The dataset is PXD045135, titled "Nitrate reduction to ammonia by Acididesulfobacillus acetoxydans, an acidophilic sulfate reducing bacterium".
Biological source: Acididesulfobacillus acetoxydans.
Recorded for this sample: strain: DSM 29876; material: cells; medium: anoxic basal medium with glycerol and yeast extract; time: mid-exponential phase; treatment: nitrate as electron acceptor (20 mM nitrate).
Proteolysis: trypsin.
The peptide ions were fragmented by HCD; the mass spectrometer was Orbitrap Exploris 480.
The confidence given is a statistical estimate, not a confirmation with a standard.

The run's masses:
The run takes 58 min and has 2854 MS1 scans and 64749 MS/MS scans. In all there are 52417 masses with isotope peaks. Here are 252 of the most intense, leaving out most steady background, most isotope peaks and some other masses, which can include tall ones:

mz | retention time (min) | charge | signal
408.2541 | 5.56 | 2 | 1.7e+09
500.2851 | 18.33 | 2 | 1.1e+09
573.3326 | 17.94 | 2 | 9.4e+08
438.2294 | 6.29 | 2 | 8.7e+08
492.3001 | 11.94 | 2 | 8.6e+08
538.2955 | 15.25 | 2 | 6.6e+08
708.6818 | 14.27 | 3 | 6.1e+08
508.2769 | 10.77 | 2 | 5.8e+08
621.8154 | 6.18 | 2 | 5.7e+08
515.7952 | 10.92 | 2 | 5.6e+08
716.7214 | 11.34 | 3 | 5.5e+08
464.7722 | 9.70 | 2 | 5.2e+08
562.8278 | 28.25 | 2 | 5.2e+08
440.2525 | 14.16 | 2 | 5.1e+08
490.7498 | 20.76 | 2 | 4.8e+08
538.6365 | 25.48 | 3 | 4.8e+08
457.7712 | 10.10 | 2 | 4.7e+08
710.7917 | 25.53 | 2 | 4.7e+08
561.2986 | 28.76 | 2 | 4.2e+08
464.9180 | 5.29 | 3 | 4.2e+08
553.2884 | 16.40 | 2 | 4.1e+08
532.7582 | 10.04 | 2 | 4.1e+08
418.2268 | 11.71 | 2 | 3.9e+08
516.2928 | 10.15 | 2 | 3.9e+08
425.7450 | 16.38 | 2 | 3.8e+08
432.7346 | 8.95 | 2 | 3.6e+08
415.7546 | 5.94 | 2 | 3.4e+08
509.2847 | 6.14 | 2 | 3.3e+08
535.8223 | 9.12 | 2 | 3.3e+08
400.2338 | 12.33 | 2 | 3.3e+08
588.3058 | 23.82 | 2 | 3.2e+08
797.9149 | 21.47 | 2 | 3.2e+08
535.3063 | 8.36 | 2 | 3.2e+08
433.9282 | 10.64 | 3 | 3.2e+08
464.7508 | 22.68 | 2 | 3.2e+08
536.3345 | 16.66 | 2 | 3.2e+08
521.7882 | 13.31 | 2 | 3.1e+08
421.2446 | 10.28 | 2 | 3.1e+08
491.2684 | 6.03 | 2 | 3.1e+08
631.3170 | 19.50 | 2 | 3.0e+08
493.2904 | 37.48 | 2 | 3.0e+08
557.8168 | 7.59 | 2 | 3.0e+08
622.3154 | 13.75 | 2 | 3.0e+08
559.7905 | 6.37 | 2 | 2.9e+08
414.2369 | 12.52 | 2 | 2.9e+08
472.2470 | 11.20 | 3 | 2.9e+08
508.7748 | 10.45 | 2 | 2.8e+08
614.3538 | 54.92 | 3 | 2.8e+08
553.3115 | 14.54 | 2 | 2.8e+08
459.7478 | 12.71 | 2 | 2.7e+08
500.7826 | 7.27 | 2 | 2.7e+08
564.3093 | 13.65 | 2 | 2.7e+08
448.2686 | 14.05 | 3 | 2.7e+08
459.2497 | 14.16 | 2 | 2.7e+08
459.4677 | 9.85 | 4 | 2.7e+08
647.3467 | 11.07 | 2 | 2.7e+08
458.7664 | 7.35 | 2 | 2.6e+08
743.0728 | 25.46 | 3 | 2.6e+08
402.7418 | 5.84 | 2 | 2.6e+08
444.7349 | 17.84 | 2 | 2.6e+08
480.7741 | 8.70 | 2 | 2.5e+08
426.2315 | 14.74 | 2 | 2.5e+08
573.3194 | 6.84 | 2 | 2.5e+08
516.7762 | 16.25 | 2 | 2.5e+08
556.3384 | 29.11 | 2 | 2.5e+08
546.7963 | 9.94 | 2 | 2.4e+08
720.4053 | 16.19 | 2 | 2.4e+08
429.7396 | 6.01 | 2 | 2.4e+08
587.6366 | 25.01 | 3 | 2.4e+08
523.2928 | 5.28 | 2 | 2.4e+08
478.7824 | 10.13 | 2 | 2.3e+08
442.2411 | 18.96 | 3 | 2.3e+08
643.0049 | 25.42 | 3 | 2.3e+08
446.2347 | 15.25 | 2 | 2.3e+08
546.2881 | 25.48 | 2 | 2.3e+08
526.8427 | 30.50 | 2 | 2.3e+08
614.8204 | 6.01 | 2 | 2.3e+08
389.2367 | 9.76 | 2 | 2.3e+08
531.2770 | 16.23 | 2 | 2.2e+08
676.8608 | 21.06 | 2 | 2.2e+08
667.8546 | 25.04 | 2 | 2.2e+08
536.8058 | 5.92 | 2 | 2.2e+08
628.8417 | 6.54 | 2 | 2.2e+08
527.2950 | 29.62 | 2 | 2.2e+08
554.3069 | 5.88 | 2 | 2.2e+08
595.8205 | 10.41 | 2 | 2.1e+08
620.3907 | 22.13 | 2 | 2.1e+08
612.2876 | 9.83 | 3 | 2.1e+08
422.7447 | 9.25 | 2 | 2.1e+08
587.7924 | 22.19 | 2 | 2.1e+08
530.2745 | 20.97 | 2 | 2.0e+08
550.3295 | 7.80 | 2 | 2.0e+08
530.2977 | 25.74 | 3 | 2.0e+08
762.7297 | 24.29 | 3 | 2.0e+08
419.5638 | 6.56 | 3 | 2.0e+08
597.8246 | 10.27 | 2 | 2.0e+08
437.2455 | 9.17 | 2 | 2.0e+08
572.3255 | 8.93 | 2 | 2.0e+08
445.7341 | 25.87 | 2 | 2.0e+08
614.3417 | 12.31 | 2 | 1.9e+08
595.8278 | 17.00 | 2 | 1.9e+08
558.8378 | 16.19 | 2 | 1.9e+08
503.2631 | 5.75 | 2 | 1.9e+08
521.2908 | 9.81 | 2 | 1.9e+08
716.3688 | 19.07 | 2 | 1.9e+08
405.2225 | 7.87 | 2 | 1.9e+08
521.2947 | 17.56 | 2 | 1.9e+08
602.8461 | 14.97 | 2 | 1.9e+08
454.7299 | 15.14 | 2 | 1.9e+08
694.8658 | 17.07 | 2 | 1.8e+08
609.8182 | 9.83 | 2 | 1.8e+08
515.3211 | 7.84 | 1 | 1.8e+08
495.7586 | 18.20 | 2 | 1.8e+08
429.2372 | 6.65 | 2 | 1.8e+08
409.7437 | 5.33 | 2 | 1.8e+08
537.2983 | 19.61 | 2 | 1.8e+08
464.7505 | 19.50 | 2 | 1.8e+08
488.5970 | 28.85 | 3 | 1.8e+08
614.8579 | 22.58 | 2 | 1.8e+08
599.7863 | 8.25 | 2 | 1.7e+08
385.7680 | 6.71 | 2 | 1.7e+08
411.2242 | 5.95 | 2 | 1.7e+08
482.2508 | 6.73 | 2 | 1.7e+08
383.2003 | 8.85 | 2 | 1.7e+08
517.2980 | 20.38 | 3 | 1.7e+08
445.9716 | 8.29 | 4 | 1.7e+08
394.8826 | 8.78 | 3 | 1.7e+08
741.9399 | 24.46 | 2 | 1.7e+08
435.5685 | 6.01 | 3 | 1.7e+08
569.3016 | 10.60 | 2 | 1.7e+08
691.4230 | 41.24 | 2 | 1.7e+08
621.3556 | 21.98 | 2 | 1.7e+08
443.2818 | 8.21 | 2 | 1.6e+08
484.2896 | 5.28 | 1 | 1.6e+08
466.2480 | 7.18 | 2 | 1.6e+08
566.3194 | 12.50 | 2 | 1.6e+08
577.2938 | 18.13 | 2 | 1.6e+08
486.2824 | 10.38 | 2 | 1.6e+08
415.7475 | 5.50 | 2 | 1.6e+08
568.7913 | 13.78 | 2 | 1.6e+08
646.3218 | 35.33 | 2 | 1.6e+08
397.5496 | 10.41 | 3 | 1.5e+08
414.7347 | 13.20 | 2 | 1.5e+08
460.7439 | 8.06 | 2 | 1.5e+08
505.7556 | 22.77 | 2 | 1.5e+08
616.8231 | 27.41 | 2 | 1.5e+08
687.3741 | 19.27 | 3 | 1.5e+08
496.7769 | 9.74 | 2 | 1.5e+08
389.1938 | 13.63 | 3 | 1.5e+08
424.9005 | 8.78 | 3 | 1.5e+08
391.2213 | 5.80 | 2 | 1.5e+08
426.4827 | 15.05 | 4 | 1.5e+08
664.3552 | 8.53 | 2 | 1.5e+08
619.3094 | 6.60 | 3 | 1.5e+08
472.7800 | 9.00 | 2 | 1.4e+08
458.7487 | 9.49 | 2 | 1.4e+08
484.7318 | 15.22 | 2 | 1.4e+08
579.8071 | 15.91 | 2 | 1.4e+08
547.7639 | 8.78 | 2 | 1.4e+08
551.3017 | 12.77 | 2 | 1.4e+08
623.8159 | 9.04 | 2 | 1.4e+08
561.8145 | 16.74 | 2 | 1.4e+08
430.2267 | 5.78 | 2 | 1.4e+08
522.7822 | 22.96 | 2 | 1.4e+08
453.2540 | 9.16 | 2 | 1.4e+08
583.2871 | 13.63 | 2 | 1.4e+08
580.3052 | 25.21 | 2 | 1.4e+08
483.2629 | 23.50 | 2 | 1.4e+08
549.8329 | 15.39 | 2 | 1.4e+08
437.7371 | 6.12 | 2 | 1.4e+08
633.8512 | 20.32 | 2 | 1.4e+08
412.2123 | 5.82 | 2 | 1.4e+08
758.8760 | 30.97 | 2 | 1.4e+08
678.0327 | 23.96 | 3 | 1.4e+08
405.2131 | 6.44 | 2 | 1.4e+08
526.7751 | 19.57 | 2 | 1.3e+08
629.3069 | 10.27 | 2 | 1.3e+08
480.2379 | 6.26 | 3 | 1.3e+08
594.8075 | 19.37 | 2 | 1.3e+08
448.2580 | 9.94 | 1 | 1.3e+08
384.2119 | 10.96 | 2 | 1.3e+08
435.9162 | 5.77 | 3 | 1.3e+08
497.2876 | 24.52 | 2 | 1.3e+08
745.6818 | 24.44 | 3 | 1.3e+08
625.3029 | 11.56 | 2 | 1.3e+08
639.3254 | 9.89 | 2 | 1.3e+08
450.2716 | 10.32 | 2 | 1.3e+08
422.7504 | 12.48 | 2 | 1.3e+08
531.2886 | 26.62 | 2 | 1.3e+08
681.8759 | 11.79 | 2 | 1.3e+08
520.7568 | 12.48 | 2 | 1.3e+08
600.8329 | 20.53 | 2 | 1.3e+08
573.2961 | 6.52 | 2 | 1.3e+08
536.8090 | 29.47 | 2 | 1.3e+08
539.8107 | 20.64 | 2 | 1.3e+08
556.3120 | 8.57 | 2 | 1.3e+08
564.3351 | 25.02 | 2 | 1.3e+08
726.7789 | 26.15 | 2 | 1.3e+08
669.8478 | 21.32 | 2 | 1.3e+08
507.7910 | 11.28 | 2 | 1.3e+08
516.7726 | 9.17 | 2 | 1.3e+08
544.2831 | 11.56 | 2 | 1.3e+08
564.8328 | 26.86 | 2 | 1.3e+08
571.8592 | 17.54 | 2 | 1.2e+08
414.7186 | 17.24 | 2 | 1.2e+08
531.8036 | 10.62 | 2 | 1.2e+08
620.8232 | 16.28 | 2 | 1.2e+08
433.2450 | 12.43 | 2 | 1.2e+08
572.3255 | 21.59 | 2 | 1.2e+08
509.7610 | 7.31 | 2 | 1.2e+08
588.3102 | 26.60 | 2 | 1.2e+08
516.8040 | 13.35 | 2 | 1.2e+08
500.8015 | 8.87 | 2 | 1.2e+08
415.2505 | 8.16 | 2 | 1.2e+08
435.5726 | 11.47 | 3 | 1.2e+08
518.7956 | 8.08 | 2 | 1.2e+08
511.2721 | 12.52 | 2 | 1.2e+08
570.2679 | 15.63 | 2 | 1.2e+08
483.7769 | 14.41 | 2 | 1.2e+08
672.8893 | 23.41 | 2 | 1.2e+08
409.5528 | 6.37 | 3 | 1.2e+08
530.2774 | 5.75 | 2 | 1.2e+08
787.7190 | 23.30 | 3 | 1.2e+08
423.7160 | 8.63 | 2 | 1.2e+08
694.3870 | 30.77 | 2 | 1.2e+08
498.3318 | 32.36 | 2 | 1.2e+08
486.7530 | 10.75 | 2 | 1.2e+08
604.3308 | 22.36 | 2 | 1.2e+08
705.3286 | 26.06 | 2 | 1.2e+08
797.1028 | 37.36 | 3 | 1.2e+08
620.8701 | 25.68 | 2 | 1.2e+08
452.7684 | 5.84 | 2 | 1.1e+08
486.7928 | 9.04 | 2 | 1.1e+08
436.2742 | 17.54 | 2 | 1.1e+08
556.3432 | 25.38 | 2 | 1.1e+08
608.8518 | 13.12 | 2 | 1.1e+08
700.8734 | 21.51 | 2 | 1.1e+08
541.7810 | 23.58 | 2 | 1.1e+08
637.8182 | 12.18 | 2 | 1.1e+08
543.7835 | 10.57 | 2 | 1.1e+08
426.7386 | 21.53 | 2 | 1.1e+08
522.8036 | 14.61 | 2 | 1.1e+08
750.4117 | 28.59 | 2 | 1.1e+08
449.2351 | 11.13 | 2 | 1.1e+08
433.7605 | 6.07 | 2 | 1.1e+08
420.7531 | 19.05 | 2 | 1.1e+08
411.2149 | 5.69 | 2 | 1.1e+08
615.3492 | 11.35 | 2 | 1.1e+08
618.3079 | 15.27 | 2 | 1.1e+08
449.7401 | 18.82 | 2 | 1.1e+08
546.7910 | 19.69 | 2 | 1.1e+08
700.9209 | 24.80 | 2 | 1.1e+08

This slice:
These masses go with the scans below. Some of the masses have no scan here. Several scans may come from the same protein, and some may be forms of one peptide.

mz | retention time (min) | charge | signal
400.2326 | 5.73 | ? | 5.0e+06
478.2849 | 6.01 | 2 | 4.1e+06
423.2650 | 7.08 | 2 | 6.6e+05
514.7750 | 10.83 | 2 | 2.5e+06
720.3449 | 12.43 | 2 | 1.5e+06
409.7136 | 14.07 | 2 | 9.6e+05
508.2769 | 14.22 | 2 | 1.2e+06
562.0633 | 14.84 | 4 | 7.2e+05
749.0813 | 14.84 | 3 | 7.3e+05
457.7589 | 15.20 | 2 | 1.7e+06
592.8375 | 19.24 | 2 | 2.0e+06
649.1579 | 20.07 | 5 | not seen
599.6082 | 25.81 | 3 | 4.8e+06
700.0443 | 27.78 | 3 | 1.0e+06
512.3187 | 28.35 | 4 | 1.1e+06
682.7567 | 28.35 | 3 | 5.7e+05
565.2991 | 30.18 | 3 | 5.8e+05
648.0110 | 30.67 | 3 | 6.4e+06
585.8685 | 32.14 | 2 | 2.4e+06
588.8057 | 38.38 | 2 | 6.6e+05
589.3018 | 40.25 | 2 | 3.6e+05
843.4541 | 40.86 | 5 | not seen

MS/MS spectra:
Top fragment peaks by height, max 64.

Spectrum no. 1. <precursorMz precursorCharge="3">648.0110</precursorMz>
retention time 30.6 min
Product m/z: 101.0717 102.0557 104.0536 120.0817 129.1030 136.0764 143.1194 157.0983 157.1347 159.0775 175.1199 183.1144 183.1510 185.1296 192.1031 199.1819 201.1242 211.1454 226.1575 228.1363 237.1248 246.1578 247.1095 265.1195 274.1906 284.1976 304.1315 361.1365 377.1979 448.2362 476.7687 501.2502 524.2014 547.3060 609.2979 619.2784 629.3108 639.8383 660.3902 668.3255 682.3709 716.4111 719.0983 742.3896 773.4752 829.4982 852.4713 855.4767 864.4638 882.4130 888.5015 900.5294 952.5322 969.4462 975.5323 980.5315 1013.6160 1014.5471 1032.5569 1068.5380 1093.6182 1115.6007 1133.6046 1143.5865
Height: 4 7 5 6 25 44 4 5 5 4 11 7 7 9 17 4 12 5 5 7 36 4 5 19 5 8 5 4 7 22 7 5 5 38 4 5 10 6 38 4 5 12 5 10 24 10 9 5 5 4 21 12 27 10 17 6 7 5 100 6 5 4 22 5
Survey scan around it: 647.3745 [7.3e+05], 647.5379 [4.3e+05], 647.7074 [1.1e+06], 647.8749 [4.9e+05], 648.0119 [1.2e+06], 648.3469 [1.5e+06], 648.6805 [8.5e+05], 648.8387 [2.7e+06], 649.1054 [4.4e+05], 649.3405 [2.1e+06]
Identified fragments:
ion	m/z
Imm-Q	101.07
Imm-E	102.06
a(2)+	129.10
Imm-Y	136.08
b(2)+	157.10
y(1)+	175.12
b(3)+	228.14
y(2)+	274.19
y(10)++	547.31
y(6)+	682.37
y(8)+	852.47
y(9)+	980.53
y(10)+	1093.62
Match: VGAEYTEVLQGLGVHDVR
Match confidence: 0.90
Next best: LAVYNAQTEPLIQYYR (prob. 0.05)
Source protein: Cyanophycinase (DEACI_0519, A0A8S0Y1S4)
Further peaks fit a co-eluting peptide: YTGSDLLVAMAR (2+), giving y(2)+ 246.16, b(2)+ 265.12, y(3)+ 377.20, y(4)+ 448.24, b(5)+ 524.20, y(6)+ 660.39, y(7)+ 773.48, y(8)+ 888.50, y(9)+ 975.53, y(10)+ 1032.56, y(11)+ 1133.60

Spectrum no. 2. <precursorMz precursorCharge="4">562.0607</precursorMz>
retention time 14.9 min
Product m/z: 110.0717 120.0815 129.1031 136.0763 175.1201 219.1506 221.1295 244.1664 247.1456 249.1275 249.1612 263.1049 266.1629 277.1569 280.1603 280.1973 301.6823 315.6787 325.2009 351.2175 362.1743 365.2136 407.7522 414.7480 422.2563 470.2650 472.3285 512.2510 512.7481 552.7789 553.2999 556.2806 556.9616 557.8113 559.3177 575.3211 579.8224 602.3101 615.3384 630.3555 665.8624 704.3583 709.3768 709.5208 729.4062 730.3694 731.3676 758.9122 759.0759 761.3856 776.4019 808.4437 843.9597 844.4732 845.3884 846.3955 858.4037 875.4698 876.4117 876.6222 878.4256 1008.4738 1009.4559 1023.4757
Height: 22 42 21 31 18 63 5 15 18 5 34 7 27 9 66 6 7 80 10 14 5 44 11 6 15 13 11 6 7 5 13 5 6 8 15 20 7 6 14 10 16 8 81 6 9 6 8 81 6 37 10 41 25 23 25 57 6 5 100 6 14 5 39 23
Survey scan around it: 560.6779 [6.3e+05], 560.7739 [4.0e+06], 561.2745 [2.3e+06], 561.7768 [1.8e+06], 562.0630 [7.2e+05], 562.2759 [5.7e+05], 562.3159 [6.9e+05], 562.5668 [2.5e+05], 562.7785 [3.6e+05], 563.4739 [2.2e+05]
Identified fragments:
ion	m/z
Imm-H	110.07
y(1)+	175.12
b(5)++	280.16
b(6)++	315.68
b(3)+	325.20
b(7)++	365.21
y(7)++	407.75
b(8)++	414.75
b(4)+	422.26
y(4)+	472.33
prec-NH3++++	557.81
b(5)+	559.32
y(10)++	579.82
y(11)++	615.34
b(6)+	630.36
y(12)++	665.86
y(13)++	709.38
y(14)++	758.91
y(15)++	808.44
y(16)++	843.96
Match: RPAPHAVVSTAQTDRADILAR
Match confidence: 0.99
Source protein: Predicted RNA-binding protein (DEACI_1325, A0A8S0WF50)
Further peaks fit a co-eluting peptide: VFDGEAEVTR (2+), giving b(2)+ 247.15, b(3)+ 362.17, y(5)+ 575.32, y(6)+ 704.36, y(7)+ 761.39, y(8)+ 876.41, y(9)+ 1023.48

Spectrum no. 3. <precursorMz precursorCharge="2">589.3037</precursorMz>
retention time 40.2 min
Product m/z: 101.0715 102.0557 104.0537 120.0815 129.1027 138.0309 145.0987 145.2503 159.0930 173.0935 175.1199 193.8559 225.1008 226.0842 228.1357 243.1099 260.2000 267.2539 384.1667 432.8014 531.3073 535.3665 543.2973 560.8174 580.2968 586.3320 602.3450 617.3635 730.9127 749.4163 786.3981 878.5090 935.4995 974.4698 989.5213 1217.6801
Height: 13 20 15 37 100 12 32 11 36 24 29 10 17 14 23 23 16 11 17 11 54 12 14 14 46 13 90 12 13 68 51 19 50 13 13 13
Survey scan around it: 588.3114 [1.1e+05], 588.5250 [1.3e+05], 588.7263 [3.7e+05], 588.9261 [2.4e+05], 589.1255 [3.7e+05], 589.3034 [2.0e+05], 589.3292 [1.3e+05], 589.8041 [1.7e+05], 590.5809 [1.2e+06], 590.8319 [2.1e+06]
Identified fragments:
ion	m/z
a(1)+	101.07
Imm-F	120.08
Imm-W	159.09
y(1)+	175.12
b(2)-H2O+	225.10
b(2)-NH3+	226.08
b(2)+	243.11
y(4)+	531.31
prec-H2O++	580.30
y(5)+	602.35
y(6)+	749.42
y(7)+	935.50
Match: QNWFAGWLR
Match confidence: 0.99
Source protein: Ribonuclease H (rnhA, A0A8S0W4J3)

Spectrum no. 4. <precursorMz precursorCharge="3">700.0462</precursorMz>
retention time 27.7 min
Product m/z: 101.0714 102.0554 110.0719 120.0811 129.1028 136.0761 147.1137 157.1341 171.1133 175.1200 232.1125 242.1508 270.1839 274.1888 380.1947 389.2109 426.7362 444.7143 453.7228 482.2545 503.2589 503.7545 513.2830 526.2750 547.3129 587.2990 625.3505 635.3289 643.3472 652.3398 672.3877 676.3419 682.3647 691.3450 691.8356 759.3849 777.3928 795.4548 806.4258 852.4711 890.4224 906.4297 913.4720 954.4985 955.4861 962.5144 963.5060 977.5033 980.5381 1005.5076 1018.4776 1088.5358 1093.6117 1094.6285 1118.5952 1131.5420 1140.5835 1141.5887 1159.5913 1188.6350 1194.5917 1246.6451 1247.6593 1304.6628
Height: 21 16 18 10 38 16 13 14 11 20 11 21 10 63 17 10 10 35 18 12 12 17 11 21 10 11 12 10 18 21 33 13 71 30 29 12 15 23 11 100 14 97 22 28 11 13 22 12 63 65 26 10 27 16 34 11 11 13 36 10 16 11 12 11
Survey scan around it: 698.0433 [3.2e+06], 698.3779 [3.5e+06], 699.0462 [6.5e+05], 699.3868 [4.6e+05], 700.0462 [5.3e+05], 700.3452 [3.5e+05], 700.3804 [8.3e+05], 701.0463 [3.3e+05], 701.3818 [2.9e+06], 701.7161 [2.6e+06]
Relative to scan 1, the neutral mass is about 156.11 Da heavier. Recurring here: scan 1's y(1)+, y(2)+, y(6)+, y(8)+, y(9)+, y(10)+ and y(10)++.
Identified fragments:
ion	m/z
Imm-Q	101.07
Imm-E	102.06
Imm-H	110.07
b(2)-NH3++	120.08
Imm-Y	136.08
int GL	171.11
y(1)+	175.12
int LQ	242.15
int LGV	270.18
y(2)+	274.19
b(7)-H2O++	380.19
y(3)+	389.21
y(8)++	426.74
b(8)-H2O++	444.71
b(8)++	453.72
y(9)-NH3++	482.25
b(9)++	503.26
b(5)+	513.28
y(4)+	526.28
y(10)++	547.31
y(5)+	625.35
b(12)-H2O++	643.35
b(12)++	652.34
b(6)+	676.34
y(6)+	682.36
b(7)-H2O+	759.38
b(7)+	777.39
y(7)+	795.45
y(8)+	852.47
b(8)+	906.43
y(17)-NH3++	913.47
b(18)++	962.51
y(9)-NH3+	963.51
y(9)+	980.54
b(9)+	1005.51
y(10)+	1093.61
b(10)+	1118.60
b(11)+	1246.65
b(11)+ 13C	1247.66
Match: RVGAEYTEVLQGLGVHDVR
Match confidence: 0.99
Source protein: Cyanophycinase (DEACI_0519, A0A8S0Y1S4)

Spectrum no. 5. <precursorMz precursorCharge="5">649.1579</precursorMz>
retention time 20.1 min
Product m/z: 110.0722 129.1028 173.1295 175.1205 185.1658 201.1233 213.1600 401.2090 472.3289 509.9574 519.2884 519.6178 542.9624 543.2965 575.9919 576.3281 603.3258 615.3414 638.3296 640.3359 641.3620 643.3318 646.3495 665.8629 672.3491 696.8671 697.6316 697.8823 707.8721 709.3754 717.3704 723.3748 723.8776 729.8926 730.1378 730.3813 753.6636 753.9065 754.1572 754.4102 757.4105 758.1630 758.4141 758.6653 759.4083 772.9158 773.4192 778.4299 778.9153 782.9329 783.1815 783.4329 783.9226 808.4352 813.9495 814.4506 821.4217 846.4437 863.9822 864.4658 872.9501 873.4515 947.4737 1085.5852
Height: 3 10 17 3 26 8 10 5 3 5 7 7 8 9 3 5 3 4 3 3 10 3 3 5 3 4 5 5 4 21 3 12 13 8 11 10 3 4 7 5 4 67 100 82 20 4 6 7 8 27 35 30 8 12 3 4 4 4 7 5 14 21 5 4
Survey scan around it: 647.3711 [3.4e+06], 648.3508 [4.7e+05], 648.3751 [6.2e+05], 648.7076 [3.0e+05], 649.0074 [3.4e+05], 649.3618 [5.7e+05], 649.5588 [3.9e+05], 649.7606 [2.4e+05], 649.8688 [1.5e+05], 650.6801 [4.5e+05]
Against scan 2, this peptide measures about 996.54 Da heavier. The peaks in common include that scan's y(1)+, y(4)+, y(11)++, y(12)++, y(13)++ and y(15)++. Shifted by that mass, divided by the ion's charge: that scan's b(5)++ to 778.43 (b(14)++ here), b(6)++ to 813.95 (b(15)++ here).
Identified fragments:
ion	m/z
Imm-H	110.07
y(1)+	175.12
a(2)+	185.17
b(2)+	213.16
y(4)+	472.33
b(14)+++	519.29
b(14)+++ 13C	519.62
b(15)+++	542.96
b(15)+++ 13C	543.30
b(16)+++	575.99
b(16)+++ 13C	576.33
y(11)++	615.34
y(6)-NH3+	641.36
y(12)++	665.86
y(13)++	709.38
b(14)++	778.43
y(15)++	808.44
b(15)++	813.95
b(15)++ 13C	814.45
Match: IVLEAEEGRRPAPHAVVSTAQTDRADILAR
Match confidence: 0.90
Source protein: Predicted RNA-binding protein (DEACI_1325, A0A8S0WF50)

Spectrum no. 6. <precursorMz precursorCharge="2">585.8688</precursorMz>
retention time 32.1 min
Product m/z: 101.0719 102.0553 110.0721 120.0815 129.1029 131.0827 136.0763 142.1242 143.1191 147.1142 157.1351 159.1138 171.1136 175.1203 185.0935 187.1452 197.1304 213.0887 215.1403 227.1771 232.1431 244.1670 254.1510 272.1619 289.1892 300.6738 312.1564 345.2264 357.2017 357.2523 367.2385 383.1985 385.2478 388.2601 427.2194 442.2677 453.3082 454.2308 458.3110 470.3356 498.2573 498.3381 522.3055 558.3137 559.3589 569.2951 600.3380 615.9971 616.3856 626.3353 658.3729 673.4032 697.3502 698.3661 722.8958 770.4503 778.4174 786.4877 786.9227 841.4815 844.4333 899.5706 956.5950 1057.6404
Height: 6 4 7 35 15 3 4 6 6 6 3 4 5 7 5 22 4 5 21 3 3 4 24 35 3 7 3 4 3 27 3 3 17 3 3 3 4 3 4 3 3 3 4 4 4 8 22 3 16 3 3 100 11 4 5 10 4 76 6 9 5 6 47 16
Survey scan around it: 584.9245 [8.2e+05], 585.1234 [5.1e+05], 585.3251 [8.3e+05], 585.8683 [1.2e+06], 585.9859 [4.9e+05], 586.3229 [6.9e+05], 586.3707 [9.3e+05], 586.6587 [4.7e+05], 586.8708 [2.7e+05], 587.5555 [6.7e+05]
Identified fragments:
ion	m/z
int GL-CO	143.12
int GL	171.11
y(1)+	175.12
a(2)+	187.15
b(2)-H2O+	197.13
b(2)+	215.14
int LL	227.18
y(2)+	232.14
a(3)+	244.17
b(3)-H2O+	254.15
b(3)+	272.16
y(3)+	345.23
a(4)+	357.25
b(4)-H2O+	367.24
b(4)+	385.25
y(4)+	458.31
y(5)+	559.36
y(6)+	616.39
y(7)+	673.40
y(8)+	786.49
y(9)+	899.57
y(10)+	956.60
y(11)+	1057.64
Match: ITGLLGGTLLGR
Match confidence: 0.99
Source protein: Cyanophycinase (DEACI_0519, A0A8S0Y1S4)
Further peaks fit a co-eluting peptide: SPEIAAQFAAGLPDVAAK (3+), giving y(1)+ 147.11, b(2)+ 185.09, y(3)+ 289.19, y(4)+ 388.26, b(4)+ 427.22, b(5)+ 498.26, b(6)+ 569.30, y(6)+ 600.34, y(8)+ 770.45, y(9)+ 841.48

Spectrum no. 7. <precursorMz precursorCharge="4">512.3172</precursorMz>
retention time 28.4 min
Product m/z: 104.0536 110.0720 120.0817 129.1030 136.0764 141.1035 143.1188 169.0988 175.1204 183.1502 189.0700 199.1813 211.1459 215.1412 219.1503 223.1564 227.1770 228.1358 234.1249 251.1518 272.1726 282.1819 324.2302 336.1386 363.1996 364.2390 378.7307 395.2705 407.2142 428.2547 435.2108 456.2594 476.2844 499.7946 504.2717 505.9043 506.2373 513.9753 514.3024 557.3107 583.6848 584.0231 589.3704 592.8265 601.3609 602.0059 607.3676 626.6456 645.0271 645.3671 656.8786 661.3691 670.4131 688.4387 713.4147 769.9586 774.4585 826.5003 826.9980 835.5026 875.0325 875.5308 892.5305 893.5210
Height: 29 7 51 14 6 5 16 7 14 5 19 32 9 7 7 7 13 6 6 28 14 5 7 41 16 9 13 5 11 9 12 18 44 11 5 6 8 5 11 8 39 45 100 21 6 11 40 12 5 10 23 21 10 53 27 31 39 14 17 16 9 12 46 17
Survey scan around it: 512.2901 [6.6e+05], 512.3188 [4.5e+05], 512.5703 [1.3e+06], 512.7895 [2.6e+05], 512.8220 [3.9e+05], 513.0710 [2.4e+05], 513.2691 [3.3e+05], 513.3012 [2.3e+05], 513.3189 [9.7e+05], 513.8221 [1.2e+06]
Identified fragments:
ion	m/z
y(1)+	175.12
a(2)+	199.18
b(2)+	227.18
int IAP	282.18
int PLL	324.23
y(6)++	378.73
b(4)+	395.27
int LKAD	428.25
y(8)++	499.79
y(9)++	557.31
y(15)+++	583.68
y(15)+++ 13C	584.02
y(10)++	592.83
y(16)+++	607.37
y(11)++	656.88
y(12)++	713.41
y(13)++	769.96
y(14)++	826.50
y(14)++ 13C	827.00
y(15)++	875.03
y(15)++ 13C	875.53
Match: IIAPLLLKADLEPQTVRR
Match confidence: 0.99
Source protein: Succinyl-CoA synthetase, alpha subunit (DEACI_1600, A0A8S0XWC9)
Further peaks fit a co-eluting peptide: MGFVIITSR (2+), giving b(2)+ 189.07, b(3)+ 336.14, y(3)+ 363.20, b(4)+ 435.21, y(4)+ 476.28, y(5)+ 589.37, y(6)+ 688.44, y(8)+ 892.53

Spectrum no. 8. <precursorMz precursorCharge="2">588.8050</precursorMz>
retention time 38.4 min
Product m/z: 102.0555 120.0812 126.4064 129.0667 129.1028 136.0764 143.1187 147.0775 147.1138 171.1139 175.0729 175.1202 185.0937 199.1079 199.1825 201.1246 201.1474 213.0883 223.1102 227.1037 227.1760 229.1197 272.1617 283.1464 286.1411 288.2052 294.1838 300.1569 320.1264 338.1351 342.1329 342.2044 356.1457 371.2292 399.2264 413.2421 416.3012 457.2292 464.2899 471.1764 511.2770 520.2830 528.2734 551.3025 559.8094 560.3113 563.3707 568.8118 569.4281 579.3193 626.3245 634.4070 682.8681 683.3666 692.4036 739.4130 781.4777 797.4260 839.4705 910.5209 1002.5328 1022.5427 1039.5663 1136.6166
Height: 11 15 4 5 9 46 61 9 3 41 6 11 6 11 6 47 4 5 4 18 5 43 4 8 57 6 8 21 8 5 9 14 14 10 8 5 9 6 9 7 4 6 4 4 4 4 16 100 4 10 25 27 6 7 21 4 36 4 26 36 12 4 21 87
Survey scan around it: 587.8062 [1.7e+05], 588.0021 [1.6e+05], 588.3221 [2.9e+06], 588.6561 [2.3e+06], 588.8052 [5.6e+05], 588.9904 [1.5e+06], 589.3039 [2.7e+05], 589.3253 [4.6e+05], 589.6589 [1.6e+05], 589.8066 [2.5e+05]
Identified fragments:
ion	m/z
Imm-F	120.08
y(1)-H2O+	129.10
Imm-Y	136.08
a(2)+	147.08
y(1)+	147.11
b(2)+	175.07
y(2)+	294.18
b(3)-H2O+	320.13
b(3)+	338.14
y(4)+	464.29
y(5)+	579.32
y(6)+	692.40
y(7)+	839.47
y(8)+	1002.53
Match: SSYFLDGLFK
Match confidence: 0.99
Source protein: Fructose-like permease IIC component 2 (DEACI_0754, A0A8S0WLP1)
Further peaks fit a co-eluting peptide: VADLLDPEEFAFKLR (3+), giving b(2)+ 171.11, y(1)+ 175.12, b(3)+ 286.14, y(2)+ 288.21, b(4)+ 399.23, y(3)+ 416.30, y(4)+ 563.37, y(5)+ 634.41, y(6)+ 781.48, y(7)+ 910.52, y(8)+ 1039.57, y(9)+ 1136.62

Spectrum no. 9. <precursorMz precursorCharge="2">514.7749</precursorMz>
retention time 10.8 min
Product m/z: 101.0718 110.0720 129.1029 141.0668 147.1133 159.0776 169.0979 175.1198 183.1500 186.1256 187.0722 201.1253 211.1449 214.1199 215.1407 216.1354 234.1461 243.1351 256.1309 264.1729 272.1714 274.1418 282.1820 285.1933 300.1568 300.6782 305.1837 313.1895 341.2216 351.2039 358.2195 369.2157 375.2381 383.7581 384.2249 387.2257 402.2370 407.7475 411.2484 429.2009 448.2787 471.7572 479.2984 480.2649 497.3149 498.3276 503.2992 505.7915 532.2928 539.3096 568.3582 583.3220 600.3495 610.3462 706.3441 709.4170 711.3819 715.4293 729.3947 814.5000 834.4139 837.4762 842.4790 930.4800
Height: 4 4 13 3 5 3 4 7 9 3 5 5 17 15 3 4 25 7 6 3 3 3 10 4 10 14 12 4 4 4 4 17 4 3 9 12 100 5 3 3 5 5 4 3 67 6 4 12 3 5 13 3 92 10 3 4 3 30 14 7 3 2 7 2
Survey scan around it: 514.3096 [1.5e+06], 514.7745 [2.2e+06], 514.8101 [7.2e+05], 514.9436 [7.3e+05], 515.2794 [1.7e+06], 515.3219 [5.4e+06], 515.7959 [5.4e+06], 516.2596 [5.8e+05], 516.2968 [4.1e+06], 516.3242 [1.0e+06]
Identified fragments:
ion	m/z
Imm-Q	101.07
a(2)+	159.08
y(1)+	175.12
b(2)+	187.07
b(3)+	300.16
y(5)++	300.68
y(3)+	375.24
b(4)+	429.20
y(4)+	503.30
y(5)-NH3+	583.32
y(5)+	600.35
y(6)-H2O+	711.38
y(6)+	729.39
y(7)+	842.48
Match: ADLEPQTVR
Match confidence: 0.99
Source protein: Succinyl-CoA synthetase, alpha subunit (DEACI_1600, A0A8S0XWC9)
Further peaks fit a co-eluting peptide: KHVDPEQVAQHVR (3+), giving y(3)+ 411.25, y(4)+ 539.31, y(5)+ 610.35, y(6)+ 709.42, b(7)+ 834.41, y(7)+ 837.48

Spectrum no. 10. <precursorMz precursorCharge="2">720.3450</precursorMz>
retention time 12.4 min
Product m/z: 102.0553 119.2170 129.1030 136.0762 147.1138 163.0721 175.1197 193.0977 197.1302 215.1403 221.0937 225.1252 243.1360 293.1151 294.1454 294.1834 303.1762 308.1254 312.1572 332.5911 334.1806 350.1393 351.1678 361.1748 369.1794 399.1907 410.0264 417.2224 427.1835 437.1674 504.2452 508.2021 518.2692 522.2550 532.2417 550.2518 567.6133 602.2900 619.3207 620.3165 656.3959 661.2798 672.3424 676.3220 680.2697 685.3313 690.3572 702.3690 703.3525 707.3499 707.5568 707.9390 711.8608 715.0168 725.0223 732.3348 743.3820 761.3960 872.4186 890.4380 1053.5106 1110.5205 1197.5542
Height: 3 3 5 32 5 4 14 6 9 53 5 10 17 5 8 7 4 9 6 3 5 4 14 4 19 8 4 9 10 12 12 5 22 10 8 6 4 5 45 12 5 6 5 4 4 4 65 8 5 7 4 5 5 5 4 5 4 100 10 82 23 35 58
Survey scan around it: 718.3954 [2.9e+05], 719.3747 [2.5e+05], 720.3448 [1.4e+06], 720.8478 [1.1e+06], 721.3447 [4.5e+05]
Identified fragments:
ion	m/z
a(1)+	102.06
Imm-Y	136.08
y(1)+	175.12
int GY-CO	193.10
a(2)+	215.14
int GY	221.09
b(2)-H2O+	225.13
b(2)+	243.14
int YE	293.12
y(2)+	303.18
int SGY	308.13
b(3)-H2O+	312.16
int GYE	350.14
b(4)-H2O+	369.18
y(3)+	417.22
int SGYE	437.17
y(4)+	518.27
a(5)+	522.26
b(5)-H2O+	532.24
b(5)+	550.25
y(5)-NH3+	602.29
y(5)+	619.32
b(6)-H2O+	661.28
y(6)-H2O+	672.34
y(6)+	690.36
y(7)-H2O+	743.38
y(7)+	761.40
y(8)-H2O+	872.42
y(8)+	890.44
y(9)+	1053.51
y(10)+	1110.52
y(11)+	1197.55
Match: ELSGYEAATTNQR
Match confidence: 0.99
Source protein: Ribonuclease H (rnhA, A0A8S0W4J3)

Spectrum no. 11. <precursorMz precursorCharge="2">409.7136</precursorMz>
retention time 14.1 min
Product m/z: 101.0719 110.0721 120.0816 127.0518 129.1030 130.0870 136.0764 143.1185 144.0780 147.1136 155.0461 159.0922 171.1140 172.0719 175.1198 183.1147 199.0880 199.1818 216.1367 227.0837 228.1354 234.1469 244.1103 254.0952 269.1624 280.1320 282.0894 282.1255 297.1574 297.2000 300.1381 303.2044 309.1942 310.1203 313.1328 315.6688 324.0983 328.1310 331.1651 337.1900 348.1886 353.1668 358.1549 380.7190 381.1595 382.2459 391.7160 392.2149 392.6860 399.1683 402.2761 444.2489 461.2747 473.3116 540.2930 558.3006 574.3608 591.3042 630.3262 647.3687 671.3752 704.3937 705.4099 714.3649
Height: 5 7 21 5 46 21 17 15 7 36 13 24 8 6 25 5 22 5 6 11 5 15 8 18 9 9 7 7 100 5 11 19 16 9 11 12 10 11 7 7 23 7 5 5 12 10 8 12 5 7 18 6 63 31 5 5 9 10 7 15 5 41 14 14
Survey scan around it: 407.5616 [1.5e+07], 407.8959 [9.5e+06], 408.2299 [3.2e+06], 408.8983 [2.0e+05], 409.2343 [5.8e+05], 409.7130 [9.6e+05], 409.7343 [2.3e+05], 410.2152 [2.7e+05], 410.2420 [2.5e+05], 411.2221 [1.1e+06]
Identified fragments:
ion	m/z
y(1)-H2O+	129.10
y(1)-NH3+	130.09
a(2)+	144.08
y(1)+	147.11
b(2)-NH3+	155.05
Imm-W	159.09
b(2)+	172.07
y(2)-H2O+	216.14
y(2)+	234.15
y(5)-NH3++	315.67
y(3)-NH3+	331.17
y(3)+	348.19
b(3)+	358.15
y(4)-NH3+	444.25
y(4)+	461.27
y(5)-NH3+	630.33
Match: NGWLNSK
Match confidence: 0.98
Source protein: Ribonuclease H (rnhA, A0A8S0W4J3)

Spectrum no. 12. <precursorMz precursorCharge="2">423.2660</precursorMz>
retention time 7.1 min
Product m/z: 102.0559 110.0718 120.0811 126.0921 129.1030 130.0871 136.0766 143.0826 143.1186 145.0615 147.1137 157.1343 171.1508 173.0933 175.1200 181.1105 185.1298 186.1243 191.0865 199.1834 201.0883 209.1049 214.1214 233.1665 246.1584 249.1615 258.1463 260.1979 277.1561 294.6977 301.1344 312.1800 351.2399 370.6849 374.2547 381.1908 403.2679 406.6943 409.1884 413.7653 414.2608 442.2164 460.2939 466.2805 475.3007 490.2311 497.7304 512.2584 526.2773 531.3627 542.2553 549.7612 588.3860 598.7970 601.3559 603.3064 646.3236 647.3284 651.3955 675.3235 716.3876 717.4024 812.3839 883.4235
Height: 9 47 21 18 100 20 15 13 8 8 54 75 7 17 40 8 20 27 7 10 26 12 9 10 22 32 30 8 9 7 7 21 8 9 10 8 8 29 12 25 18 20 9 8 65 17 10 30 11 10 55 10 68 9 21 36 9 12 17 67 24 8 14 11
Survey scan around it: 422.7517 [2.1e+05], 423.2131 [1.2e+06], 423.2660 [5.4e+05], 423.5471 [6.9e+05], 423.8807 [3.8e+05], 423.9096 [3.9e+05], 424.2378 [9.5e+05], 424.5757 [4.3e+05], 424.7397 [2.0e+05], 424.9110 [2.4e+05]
Identified fragments:
ion	m/z
y(1)-H2O+	129.10
y(1)-NH3+	130.09
b(2)+	145.06
y(1)+	147.11
b(3)+	258.15
y(5)++	294.70
y(6)++	351.24
y(3)+	374.25
prec-H2O++	414.26
y(4)+	475.30
y(5)+	588.39
Match: SGLLTARK
Match confidence: 0.98
Source protein: Phenazine biosynthesis PhzF protein (DEACI_2613, A0A8S0W8R7)
Further peaks fit a co-eluting peptide: ALAEAHYAEHR (3+), giving y(1)+ 175.12, b(2)+ 185.13, y(2)+ 312.18, y(4)+ 512.26, y(5)+ 675.32, y(6)+ 812.38, y(7)+ 883.42

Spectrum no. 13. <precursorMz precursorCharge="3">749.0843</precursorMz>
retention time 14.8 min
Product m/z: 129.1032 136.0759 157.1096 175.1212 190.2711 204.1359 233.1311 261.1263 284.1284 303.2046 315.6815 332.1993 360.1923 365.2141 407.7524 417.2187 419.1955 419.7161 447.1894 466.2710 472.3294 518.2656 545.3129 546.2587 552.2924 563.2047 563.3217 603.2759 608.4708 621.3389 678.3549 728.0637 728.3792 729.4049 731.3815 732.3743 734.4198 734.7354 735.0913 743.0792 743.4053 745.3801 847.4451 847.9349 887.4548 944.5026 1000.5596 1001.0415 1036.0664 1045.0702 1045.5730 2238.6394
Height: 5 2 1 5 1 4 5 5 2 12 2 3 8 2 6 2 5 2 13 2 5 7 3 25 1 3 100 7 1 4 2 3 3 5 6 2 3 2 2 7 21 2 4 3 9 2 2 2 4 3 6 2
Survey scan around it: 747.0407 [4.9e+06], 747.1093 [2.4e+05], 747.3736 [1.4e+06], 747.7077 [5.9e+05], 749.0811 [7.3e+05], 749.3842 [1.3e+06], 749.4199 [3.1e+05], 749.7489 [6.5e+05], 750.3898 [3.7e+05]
Same neutral mass as scan 2, in a different charge state and at about the same time. Shared peaks include that scan's b(6)++, b(7)++, y(1)+, y(4)+ and y(7)++.
Identified fragments:
ion	m/z
y(1)-H2O+	157.11
y(1)+	175.12
b(6)++	315.68
b(7)++	365.21
y(7)++	407.75
y(4)+	472.33
prec-H2O+++	743.08
prec-NH3+++	743.41
b(17)++	887.45
b(19)++	1000.56
b(20)++	1036.07
y(20)++	1045.07
y(20)++ 13C	1045.57
Match: RPAPHAVVSTAQTDRADILAR
Match confidence: 0.90
Source protein: Predicted RNA-binding protein (DEACI_1325, A0A8S0WF50)

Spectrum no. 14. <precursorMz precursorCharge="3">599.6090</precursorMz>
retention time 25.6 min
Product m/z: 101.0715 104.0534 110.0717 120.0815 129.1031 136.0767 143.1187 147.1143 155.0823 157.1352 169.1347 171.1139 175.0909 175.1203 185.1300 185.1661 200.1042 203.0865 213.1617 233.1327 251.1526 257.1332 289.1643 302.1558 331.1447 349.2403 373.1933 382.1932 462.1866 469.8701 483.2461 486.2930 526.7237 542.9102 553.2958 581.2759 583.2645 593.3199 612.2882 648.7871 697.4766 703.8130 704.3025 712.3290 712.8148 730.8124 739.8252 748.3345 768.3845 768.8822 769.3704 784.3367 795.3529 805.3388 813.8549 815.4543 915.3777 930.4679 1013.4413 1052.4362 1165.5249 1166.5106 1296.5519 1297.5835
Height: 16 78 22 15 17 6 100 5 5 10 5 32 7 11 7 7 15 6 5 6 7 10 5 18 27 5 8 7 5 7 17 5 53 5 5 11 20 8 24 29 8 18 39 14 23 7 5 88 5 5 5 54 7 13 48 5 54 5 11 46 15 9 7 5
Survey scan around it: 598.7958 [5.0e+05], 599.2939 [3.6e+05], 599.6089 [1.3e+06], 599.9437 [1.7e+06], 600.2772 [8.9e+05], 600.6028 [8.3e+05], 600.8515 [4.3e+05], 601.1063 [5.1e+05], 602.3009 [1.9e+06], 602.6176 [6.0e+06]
Identified fragments:
ion	m/z
Imm-Q	101.07
Imm-M	104.05
Imm-H	110.07
a(2)+	143.12
b(2)+	171.11
int MA-CO	175.09
y(1)+	175.12
int AQ	200.10
int MA	203.09
int LH	251.15
y(2)+	289.16
b(3)+	302.16
int MAQ	331.14
b(4)+	373.19
int MLH	382.19
int MAQM	462.19
y(4)+	483.25
y(9)++	526.72
y(14)+++	542.91
y(10)++	583.26
y(5)+	612.29
y(11)++	648.79
y(12)-H2O++	703.81
y(12)-NH3++	704.30
y(12)++	712.81
y(13)-NH3++	739.83
y(13)++	748.33
y(7)+	784.34
y(14)-NH3++	805.34
y(14)++	813.85
y(8)+	915.38
y(9)+	1052.44
y(10)+	1165.52
y(11)+	1296.55
Match: GLMAQMLHMGDEGHNR
Match confidence: 0.99
Source protein: Succinyl-CoA synthetase, alpha subunit (DEACI_1600, A0A8S0XWC9)

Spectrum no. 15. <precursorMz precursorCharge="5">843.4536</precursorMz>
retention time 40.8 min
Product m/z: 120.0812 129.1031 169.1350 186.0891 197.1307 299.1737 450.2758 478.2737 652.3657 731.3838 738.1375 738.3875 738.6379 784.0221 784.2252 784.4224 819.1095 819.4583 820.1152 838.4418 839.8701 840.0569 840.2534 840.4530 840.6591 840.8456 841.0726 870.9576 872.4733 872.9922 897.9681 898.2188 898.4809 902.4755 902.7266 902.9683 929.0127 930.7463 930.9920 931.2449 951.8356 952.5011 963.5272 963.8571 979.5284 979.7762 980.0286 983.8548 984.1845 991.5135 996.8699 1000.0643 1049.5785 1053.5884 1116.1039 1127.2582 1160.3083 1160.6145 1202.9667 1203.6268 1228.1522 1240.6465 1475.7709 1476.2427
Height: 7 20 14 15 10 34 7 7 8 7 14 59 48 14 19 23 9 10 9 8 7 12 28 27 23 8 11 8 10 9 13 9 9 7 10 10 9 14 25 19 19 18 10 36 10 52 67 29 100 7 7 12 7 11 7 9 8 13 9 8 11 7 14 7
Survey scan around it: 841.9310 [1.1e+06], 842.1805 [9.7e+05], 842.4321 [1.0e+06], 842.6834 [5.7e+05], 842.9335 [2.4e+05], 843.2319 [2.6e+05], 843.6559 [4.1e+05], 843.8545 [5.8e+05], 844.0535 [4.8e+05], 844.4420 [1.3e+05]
Identified fragments:
ion	m/z
b(2)+	186.09
b(3)+	299.17
b(5)-NH3+	478.27
y(22)+++	819.11
prec-NH3^5	840.06
prec-NH3^5 13C	840.25
prec-NH3^5 13C2	840.45
prec-NH3^5 13C3	840.66
b(17)-H2O++	870.96
y(15)++	872.47
y(16)++	929.01
y(28)+++	983.85
y(18)++	1000.06
y(19)++	1049.58
y(22)++	1228.15
b(28)-H2O++	1476.24
Match: QGLPVLQVDWKPPAGGDPEMVAALEKLETVRDKVEAGNR
Match confidence: 0.60
Source protein: Succinyl-CoA synthetase, alpha subunit (DEACI_1600, A0A8S0XWC9), if the peptide is right

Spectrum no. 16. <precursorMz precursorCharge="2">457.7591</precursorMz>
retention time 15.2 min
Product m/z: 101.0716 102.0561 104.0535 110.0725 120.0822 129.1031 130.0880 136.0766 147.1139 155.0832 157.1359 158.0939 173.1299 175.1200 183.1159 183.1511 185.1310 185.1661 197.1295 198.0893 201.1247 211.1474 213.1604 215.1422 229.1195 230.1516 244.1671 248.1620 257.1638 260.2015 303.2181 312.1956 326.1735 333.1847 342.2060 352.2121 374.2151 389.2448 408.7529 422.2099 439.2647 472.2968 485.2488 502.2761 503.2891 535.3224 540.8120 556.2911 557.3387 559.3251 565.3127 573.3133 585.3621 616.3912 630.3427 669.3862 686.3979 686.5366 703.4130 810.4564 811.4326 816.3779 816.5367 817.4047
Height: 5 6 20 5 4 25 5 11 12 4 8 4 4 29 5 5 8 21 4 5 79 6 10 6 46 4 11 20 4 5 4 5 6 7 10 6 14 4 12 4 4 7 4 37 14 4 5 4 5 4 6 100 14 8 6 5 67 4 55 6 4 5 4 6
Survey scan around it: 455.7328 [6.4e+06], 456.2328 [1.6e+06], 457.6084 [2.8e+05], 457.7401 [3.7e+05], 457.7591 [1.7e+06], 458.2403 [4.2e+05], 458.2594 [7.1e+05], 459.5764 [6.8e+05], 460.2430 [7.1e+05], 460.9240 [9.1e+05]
Identified fragments:
ion	m/z
Imm-Q	101.07
int LA-CO	157.14
y(1)-NH3+	158.09
y(1)+	175.12
int LA	185.13
a(2)+	201.12
b(2)+	229.12
b(3)+	342.21
y(3)+	374.22
y(4)-NH3+	485.25
y(4)+	502.28
y(5)-NH3+	556.29
y(5)+	573.31
y(6)+	686.40
Match: DLLAQAQR
Match confidence: 0.99
Source protein: Ribonuclease H (rnhA, A0A8S0W4J3)

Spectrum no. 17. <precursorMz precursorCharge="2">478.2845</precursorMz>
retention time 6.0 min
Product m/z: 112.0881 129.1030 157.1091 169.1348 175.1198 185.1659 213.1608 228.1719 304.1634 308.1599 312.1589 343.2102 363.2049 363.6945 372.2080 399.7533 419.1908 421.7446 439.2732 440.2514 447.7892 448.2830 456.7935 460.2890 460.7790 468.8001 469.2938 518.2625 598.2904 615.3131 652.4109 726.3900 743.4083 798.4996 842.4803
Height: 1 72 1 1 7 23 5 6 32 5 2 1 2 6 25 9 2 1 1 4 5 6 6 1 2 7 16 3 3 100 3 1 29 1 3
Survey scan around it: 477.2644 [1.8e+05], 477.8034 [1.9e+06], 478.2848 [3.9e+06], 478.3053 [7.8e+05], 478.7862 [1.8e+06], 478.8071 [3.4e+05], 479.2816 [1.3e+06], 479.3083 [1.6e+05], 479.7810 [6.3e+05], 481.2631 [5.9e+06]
Identified fragments:
ion	m/z
Imm-R-NH3	112.09
y(1)-H2O+	157.11
y(1)+	175.12
a(2)+	185.17
b(2)+	213.16
int VK	228.17
y(2)+	304.16
y(5)++	308.16
int PVD	312.16
y(6)-H2O++	363.20
y(6)-NH3++	363.69
y(6)++	372.21
y(3)+	419.19
y(7)++	421.74
int KPVD	440.25
y(4)+	518.26
y(5)-NH3+	598.29
y(5)+	615.31
b(6)+	652.41
y(6)+	743.41
y(7)+	842.48
Match: LVKPVDER
Match confidence: 0.99
Source protein: Phenazine biosynthesis PhzF protein (DEACI_2613, A0A8S0W8R7)

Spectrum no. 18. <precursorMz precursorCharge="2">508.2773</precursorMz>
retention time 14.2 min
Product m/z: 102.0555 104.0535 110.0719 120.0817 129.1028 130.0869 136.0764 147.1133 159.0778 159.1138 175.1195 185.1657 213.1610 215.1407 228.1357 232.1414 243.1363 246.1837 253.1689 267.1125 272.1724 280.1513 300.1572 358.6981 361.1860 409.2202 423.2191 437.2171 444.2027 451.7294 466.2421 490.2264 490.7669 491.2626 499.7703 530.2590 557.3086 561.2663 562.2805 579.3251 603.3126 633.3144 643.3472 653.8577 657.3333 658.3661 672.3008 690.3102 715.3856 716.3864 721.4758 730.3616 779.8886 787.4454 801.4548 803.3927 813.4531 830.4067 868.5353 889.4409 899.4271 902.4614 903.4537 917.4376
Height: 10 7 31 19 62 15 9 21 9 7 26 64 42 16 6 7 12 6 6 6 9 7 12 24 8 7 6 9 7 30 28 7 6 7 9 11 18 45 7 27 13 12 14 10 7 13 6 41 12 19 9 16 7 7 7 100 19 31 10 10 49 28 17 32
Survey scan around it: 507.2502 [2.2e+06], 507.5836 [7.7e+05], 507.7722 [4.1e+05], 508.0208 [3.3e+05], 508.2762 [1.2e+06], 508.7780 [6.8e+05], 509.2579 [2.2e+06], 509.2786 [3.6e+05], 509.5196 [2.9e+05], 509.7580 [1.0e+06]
Identified fragments:
ion	m/z
Imm-E	102.06
y(1)+	175.12
a(2)+	185.17
b(2)+	213.16
y(2)+	232.14
y(3)+	361.19
y(8)++	451.73
y(4)+	490.23
prec-NH3++	499.77
y(5)+	561.27
y(6)-H2O+	672.30
y(6)+	690.31
y(7)+	803.39
y(8)+	902.46
Match: IVLEAEEGR
Match confidence: 0.99
Source protein: Predicted RNA-binding protein (DEACI_1325, A0A8S0WF50)

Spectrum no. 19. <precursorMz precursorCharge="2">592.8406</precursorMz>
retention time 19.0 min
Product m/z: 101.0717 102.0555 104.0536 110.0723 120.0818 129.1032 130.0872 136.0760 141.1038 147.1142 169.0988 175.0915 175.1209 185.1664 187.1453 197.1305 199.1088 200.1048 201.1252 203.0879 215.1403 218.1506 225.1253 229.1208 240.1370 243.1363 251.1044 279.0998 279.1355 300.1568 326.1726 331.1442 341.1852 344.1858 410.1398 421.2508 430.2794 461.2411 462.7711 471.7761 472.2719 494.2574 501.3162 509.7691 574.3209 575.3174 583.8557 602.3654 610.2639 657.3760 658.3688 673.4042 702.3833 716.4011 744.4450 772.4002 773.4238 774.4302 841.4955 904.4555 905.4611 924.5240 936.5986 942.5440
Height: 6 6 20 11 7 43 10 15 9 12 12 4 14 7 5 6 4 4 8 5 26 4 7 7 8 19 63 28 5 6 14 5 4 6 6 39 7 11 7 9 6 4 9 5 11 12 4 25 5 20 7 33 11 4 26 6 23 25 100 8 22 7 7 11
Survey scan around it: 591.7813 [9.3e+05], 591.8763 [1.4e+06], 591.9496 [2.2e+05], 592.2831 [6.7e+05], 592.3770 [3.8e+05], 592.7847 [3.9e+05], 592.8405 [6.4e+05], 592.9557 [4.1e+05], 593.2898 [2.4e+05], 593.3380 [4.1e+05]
Identified fragments:
ion	m/z
a(1)+	102.06
int PA-CO	141.10
int PA	169.10
y(1)+	175.12
int TP	199.11
a(2)+	215.14
b(2)-H2O+	225.13
int PAA	240.14
b(2)+	243.14
b(3)-H2O+	326.17
int TPAA	341.19
b(3)+	344.19
y(9)++	421.25
y(4)+	430.28
y(10)-H2O++	462.77
y(10)++	471.78
b(5)-H2O+	494.26
y(5)+	501.32
y(6)+	602.37
y(7)+	673.40
y(8)+	744.45
y(9)+	841.50
y(10)-H2O+	924.52
y(10)+	942.54
Match: ELTPAATAALAR
Match confidence: 0.99
Source protein: L-lysine 2,3-aminomutase (DEACI_2443, A0A8S0WP87)

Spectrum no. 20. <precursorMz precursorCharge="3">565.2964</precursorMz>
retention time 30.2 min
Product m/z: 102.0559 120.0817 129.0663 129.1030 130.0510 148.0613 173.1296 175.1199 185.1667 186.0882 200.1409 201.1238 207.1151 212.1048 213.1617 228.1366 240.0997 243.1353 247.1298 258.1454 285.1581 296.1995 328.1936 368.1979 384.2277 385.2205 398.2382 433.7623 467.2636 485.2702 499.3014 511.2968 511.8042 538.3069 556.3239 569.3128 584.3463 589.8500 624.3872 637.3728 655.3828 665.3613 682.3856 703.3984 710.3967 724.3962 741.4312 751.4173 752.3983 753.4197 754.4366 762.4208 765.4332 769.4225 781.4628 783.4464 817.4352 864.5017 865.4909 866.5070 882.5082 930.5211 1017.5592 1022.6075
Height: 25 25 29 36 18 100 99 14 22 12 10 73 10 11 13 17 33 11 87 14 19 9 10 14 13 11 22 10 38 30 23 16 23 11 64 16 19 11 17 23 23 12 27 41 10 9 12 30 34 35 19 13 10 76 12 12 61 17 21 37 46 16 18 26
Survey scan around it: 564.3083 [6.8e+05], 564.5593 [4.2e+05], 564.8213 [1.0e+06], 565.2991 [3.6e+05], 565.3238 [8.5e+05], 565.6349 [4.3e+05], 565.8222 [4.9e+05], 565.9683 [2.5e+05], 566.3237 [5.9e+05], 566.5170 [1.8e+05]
Identified fragments:
ion	m/z
a(1)+	102.06
y(1)-H2O+	129.10
b(2)-H2O+	240.10
y(7)++	433.76
y(4)+	511.30
y(9)++	511.80
y(11)++	589.85
y(5)+	624.39
y(6)+	753.42
y(7)+	866.51
y(9)+	1022.61
Match: EQEEGVGVLELLNHK
Match confidence: 0.90
Source protein: L-lysine 2,3-aminomutase (DEACI_2443, A0A8S0WP87)

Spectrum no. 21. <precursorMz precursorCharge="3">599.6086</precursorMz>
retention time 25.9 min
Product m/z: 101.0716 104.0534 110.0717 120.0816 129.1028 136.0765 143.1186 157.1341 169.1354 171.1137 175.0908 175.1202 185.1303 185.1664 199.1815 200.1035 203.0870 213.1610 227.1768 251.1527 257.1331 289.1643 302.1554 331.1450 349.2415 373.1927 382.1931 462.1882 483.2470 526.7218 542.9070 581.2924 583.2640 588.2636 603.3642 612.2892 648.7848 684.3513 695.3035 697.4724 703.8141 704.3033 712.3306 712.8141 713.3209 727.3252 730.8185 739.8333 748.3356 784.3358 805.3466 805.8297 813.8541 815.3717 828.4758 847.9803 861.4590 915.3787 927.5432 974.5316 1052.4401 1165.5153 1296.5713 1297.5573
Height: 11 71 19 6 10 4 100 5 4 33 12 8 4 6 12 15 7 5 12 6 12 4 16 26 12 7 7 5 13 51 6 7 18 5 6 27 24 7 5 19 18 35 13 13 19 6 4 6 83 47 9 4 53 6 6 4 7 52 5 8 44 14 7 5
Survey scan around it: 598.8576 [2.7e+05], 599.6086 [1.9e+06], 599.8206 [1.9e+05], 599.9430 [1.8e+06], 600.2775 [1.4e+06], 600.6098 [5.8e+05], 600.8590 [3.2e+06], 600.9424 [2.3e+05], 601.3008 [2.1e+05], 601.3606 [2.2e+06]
Same precursor as scan 14 and at about the same time. The peaks in common include that scan's y(10)+, y(10)++, y(11)+, y(11)++, y(12)++, y(13)++, y(14)++ and y(14)+++.
Identified fragments:
ion	m/z
Imm-Q	101.07
Imm-M	104.05
Imm-H	110.07
a(2)+	143.12
b(2)+	171.11
int MA-CO	175.09
y(1)+	175.12
int AQ	200.10
int MA	203.09
int LH	251.15
y(2)+	289.16
b(3)+	302.16
int MAQ	331.15
b(4)+	373.19
int MLH	382.19
int MAQM	462.19
y(4)+	483.25
y(9)++	526.72
y(14)+++	542.91
y(10)++	583.26
y(5)+	612.29
y(11)++	648.78
y(12)-H2O++	703.81
y(12)-NH3++	704.30
y(12)++	712.81
y(12)++ 13C	713.32
y(6)+	727.33
y(13)++	748.34
y(7)+	784.34
y(14)-NH3++	805.35
y(14)++	813.85
y(8)+	915.38
y(9)+	1052.44
y(10)+	1165.52
y(11)+	1296.57
b(12)-NH3+	1297.56
Match: GLMAQMLHMGDEGHNR
Match confidence: 0.99
Source protein: Succinyl-CoA synthetase, alpha subunit (DEACI_1600, A0A8S0XWC9)

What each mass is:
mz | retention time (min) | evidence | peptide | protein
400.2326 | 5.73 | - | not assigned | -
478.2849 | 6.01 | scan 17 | LVKPVDER | Phenazine biosynthesis PhzF protein (A0A8S0W8R7)
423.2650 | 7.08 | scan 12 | SGLLTARK | Phenazine biosynthesis PhzF protein (A0A8S0W8R7)
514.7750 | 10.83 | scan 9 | ADLEPQTVR | Succinyl-CoA synthetase, alpha subunit (A0A8S0XWC9)
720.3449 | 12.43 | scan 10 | ELSGYEAATTNQR | rnhA
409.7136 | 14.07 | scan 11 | NGWLNSK | rnhA
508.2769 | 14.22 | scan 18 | IVLEAEEGR | Predicted RNA-binding protein (A0A8S0WF50)
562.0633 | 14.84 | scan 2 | RPAPHAVVSTAQTDRADILAR | Predicted RNA-binding protein (A0A8S0WF50)
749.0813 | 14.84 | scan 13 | RPAPHAVVSTAQTDRADILAR | Predicted RNA-binding protein (A0A8S0WF50)
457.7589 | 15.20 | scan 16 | DLLAQAQR | rnhA
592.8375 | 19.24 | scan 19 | ELTPAATAALAR | L-lysine 2,3-aminomutase (A0A8S0WP87)
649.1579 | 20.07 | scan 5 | IVLEAEEGRRPAPHAVVSTAQTDRADILAR | Predicted RNA-binding protein (A0A8S0WF50)
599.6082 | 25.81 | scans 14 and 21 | GLMAQMLHMGDEGHNR | Succinyl-CoA synthetase, alpha subunit (A0A8S0XWC9)
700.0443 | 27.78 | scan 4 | RVGAEYTEVLQGLGVHDVR | Cyanophycinase (A0A8S0Y1S4)
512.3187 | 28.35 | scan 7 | IIAPLLLKADLEPQTVRR | Succinyl-CoA synthetase, alpha subunit (A0A8S0XWC9)
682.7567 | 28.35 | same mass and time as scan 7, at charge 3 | IIAPLLLKADLEPQTVRR | Succinyl-CoA synthetase, alpha subunit (A0A8S0XWC9)
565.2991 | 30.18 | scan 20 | EQEEGVGVLELLNHK | L-lysine 2,3-aminomutase (A0A8S0WP87)
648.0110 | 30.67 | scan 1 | VGAEYTEVLQGLGVHDVR | Cyanophycinase (A0A8S0Y1S4)
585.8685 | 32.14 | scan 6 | ITGLLGGTLLGR | Cyanophycinase (A0A8S0Y1S4)
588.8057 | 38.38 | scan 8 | SSYFLDGLFK | Fructose-like permease IIC component 2 (A0A8S0WLP1)
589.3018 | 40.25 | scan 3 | QNWFAGWLR | rnhA
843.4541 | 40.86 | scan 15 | QGLPVLQVDWKPPAGGDPEMVAALEKLETVRDKVEAGNR (uncertain) | Succinyl-CoA synthetase, alpha subunit (A0A8S0XWC9), if the peptide is right

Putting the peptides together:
- Scans 1, 4 and 6: 3 peptides of Cyanophycinase (DEACI_0519, A0A8S0Y1S4). These scans cover residues 49-67 and 102-113 of its 266 residues.
- Scans 2, 5, 13 and 18: 3 peptides of Predicted RNA-binding protein (DEACI_1325, A0A8S0WF50). These scans cover residues 57-86 of its 86 residues.
- Scans 3, 10, 11 and 16: 4 peptides of Ribonuclease H (rnhA, A0A8S0W4J3). These scans cover residues 34-46, 80-95 and 107-114 of its 150 residues.
- Scans 7, 9, 14 and 21: 3 peptides of Succinyl-CoA synthetase, alpha subunit (DEACI_1600, A0A8S0XWC9). These scans cover residues 228-243 and 254-271 of its 469 residues. Scan 15 may belong here too.
- Scans 12 and 17: 2 peptides of Phenazine biosynthesis PhzF protein (DEACI_2613, A0A8S0W8R7). These scans cover residues 26-33 and 100-107 of its 273 residues.
- Scans 19 and 20: 2 peptides of L-lysine 2,3-aminomutase (DEACI_2443, A0A8S0WP87). These scans cover residues 237-248 and 383-397 of its 414 residues.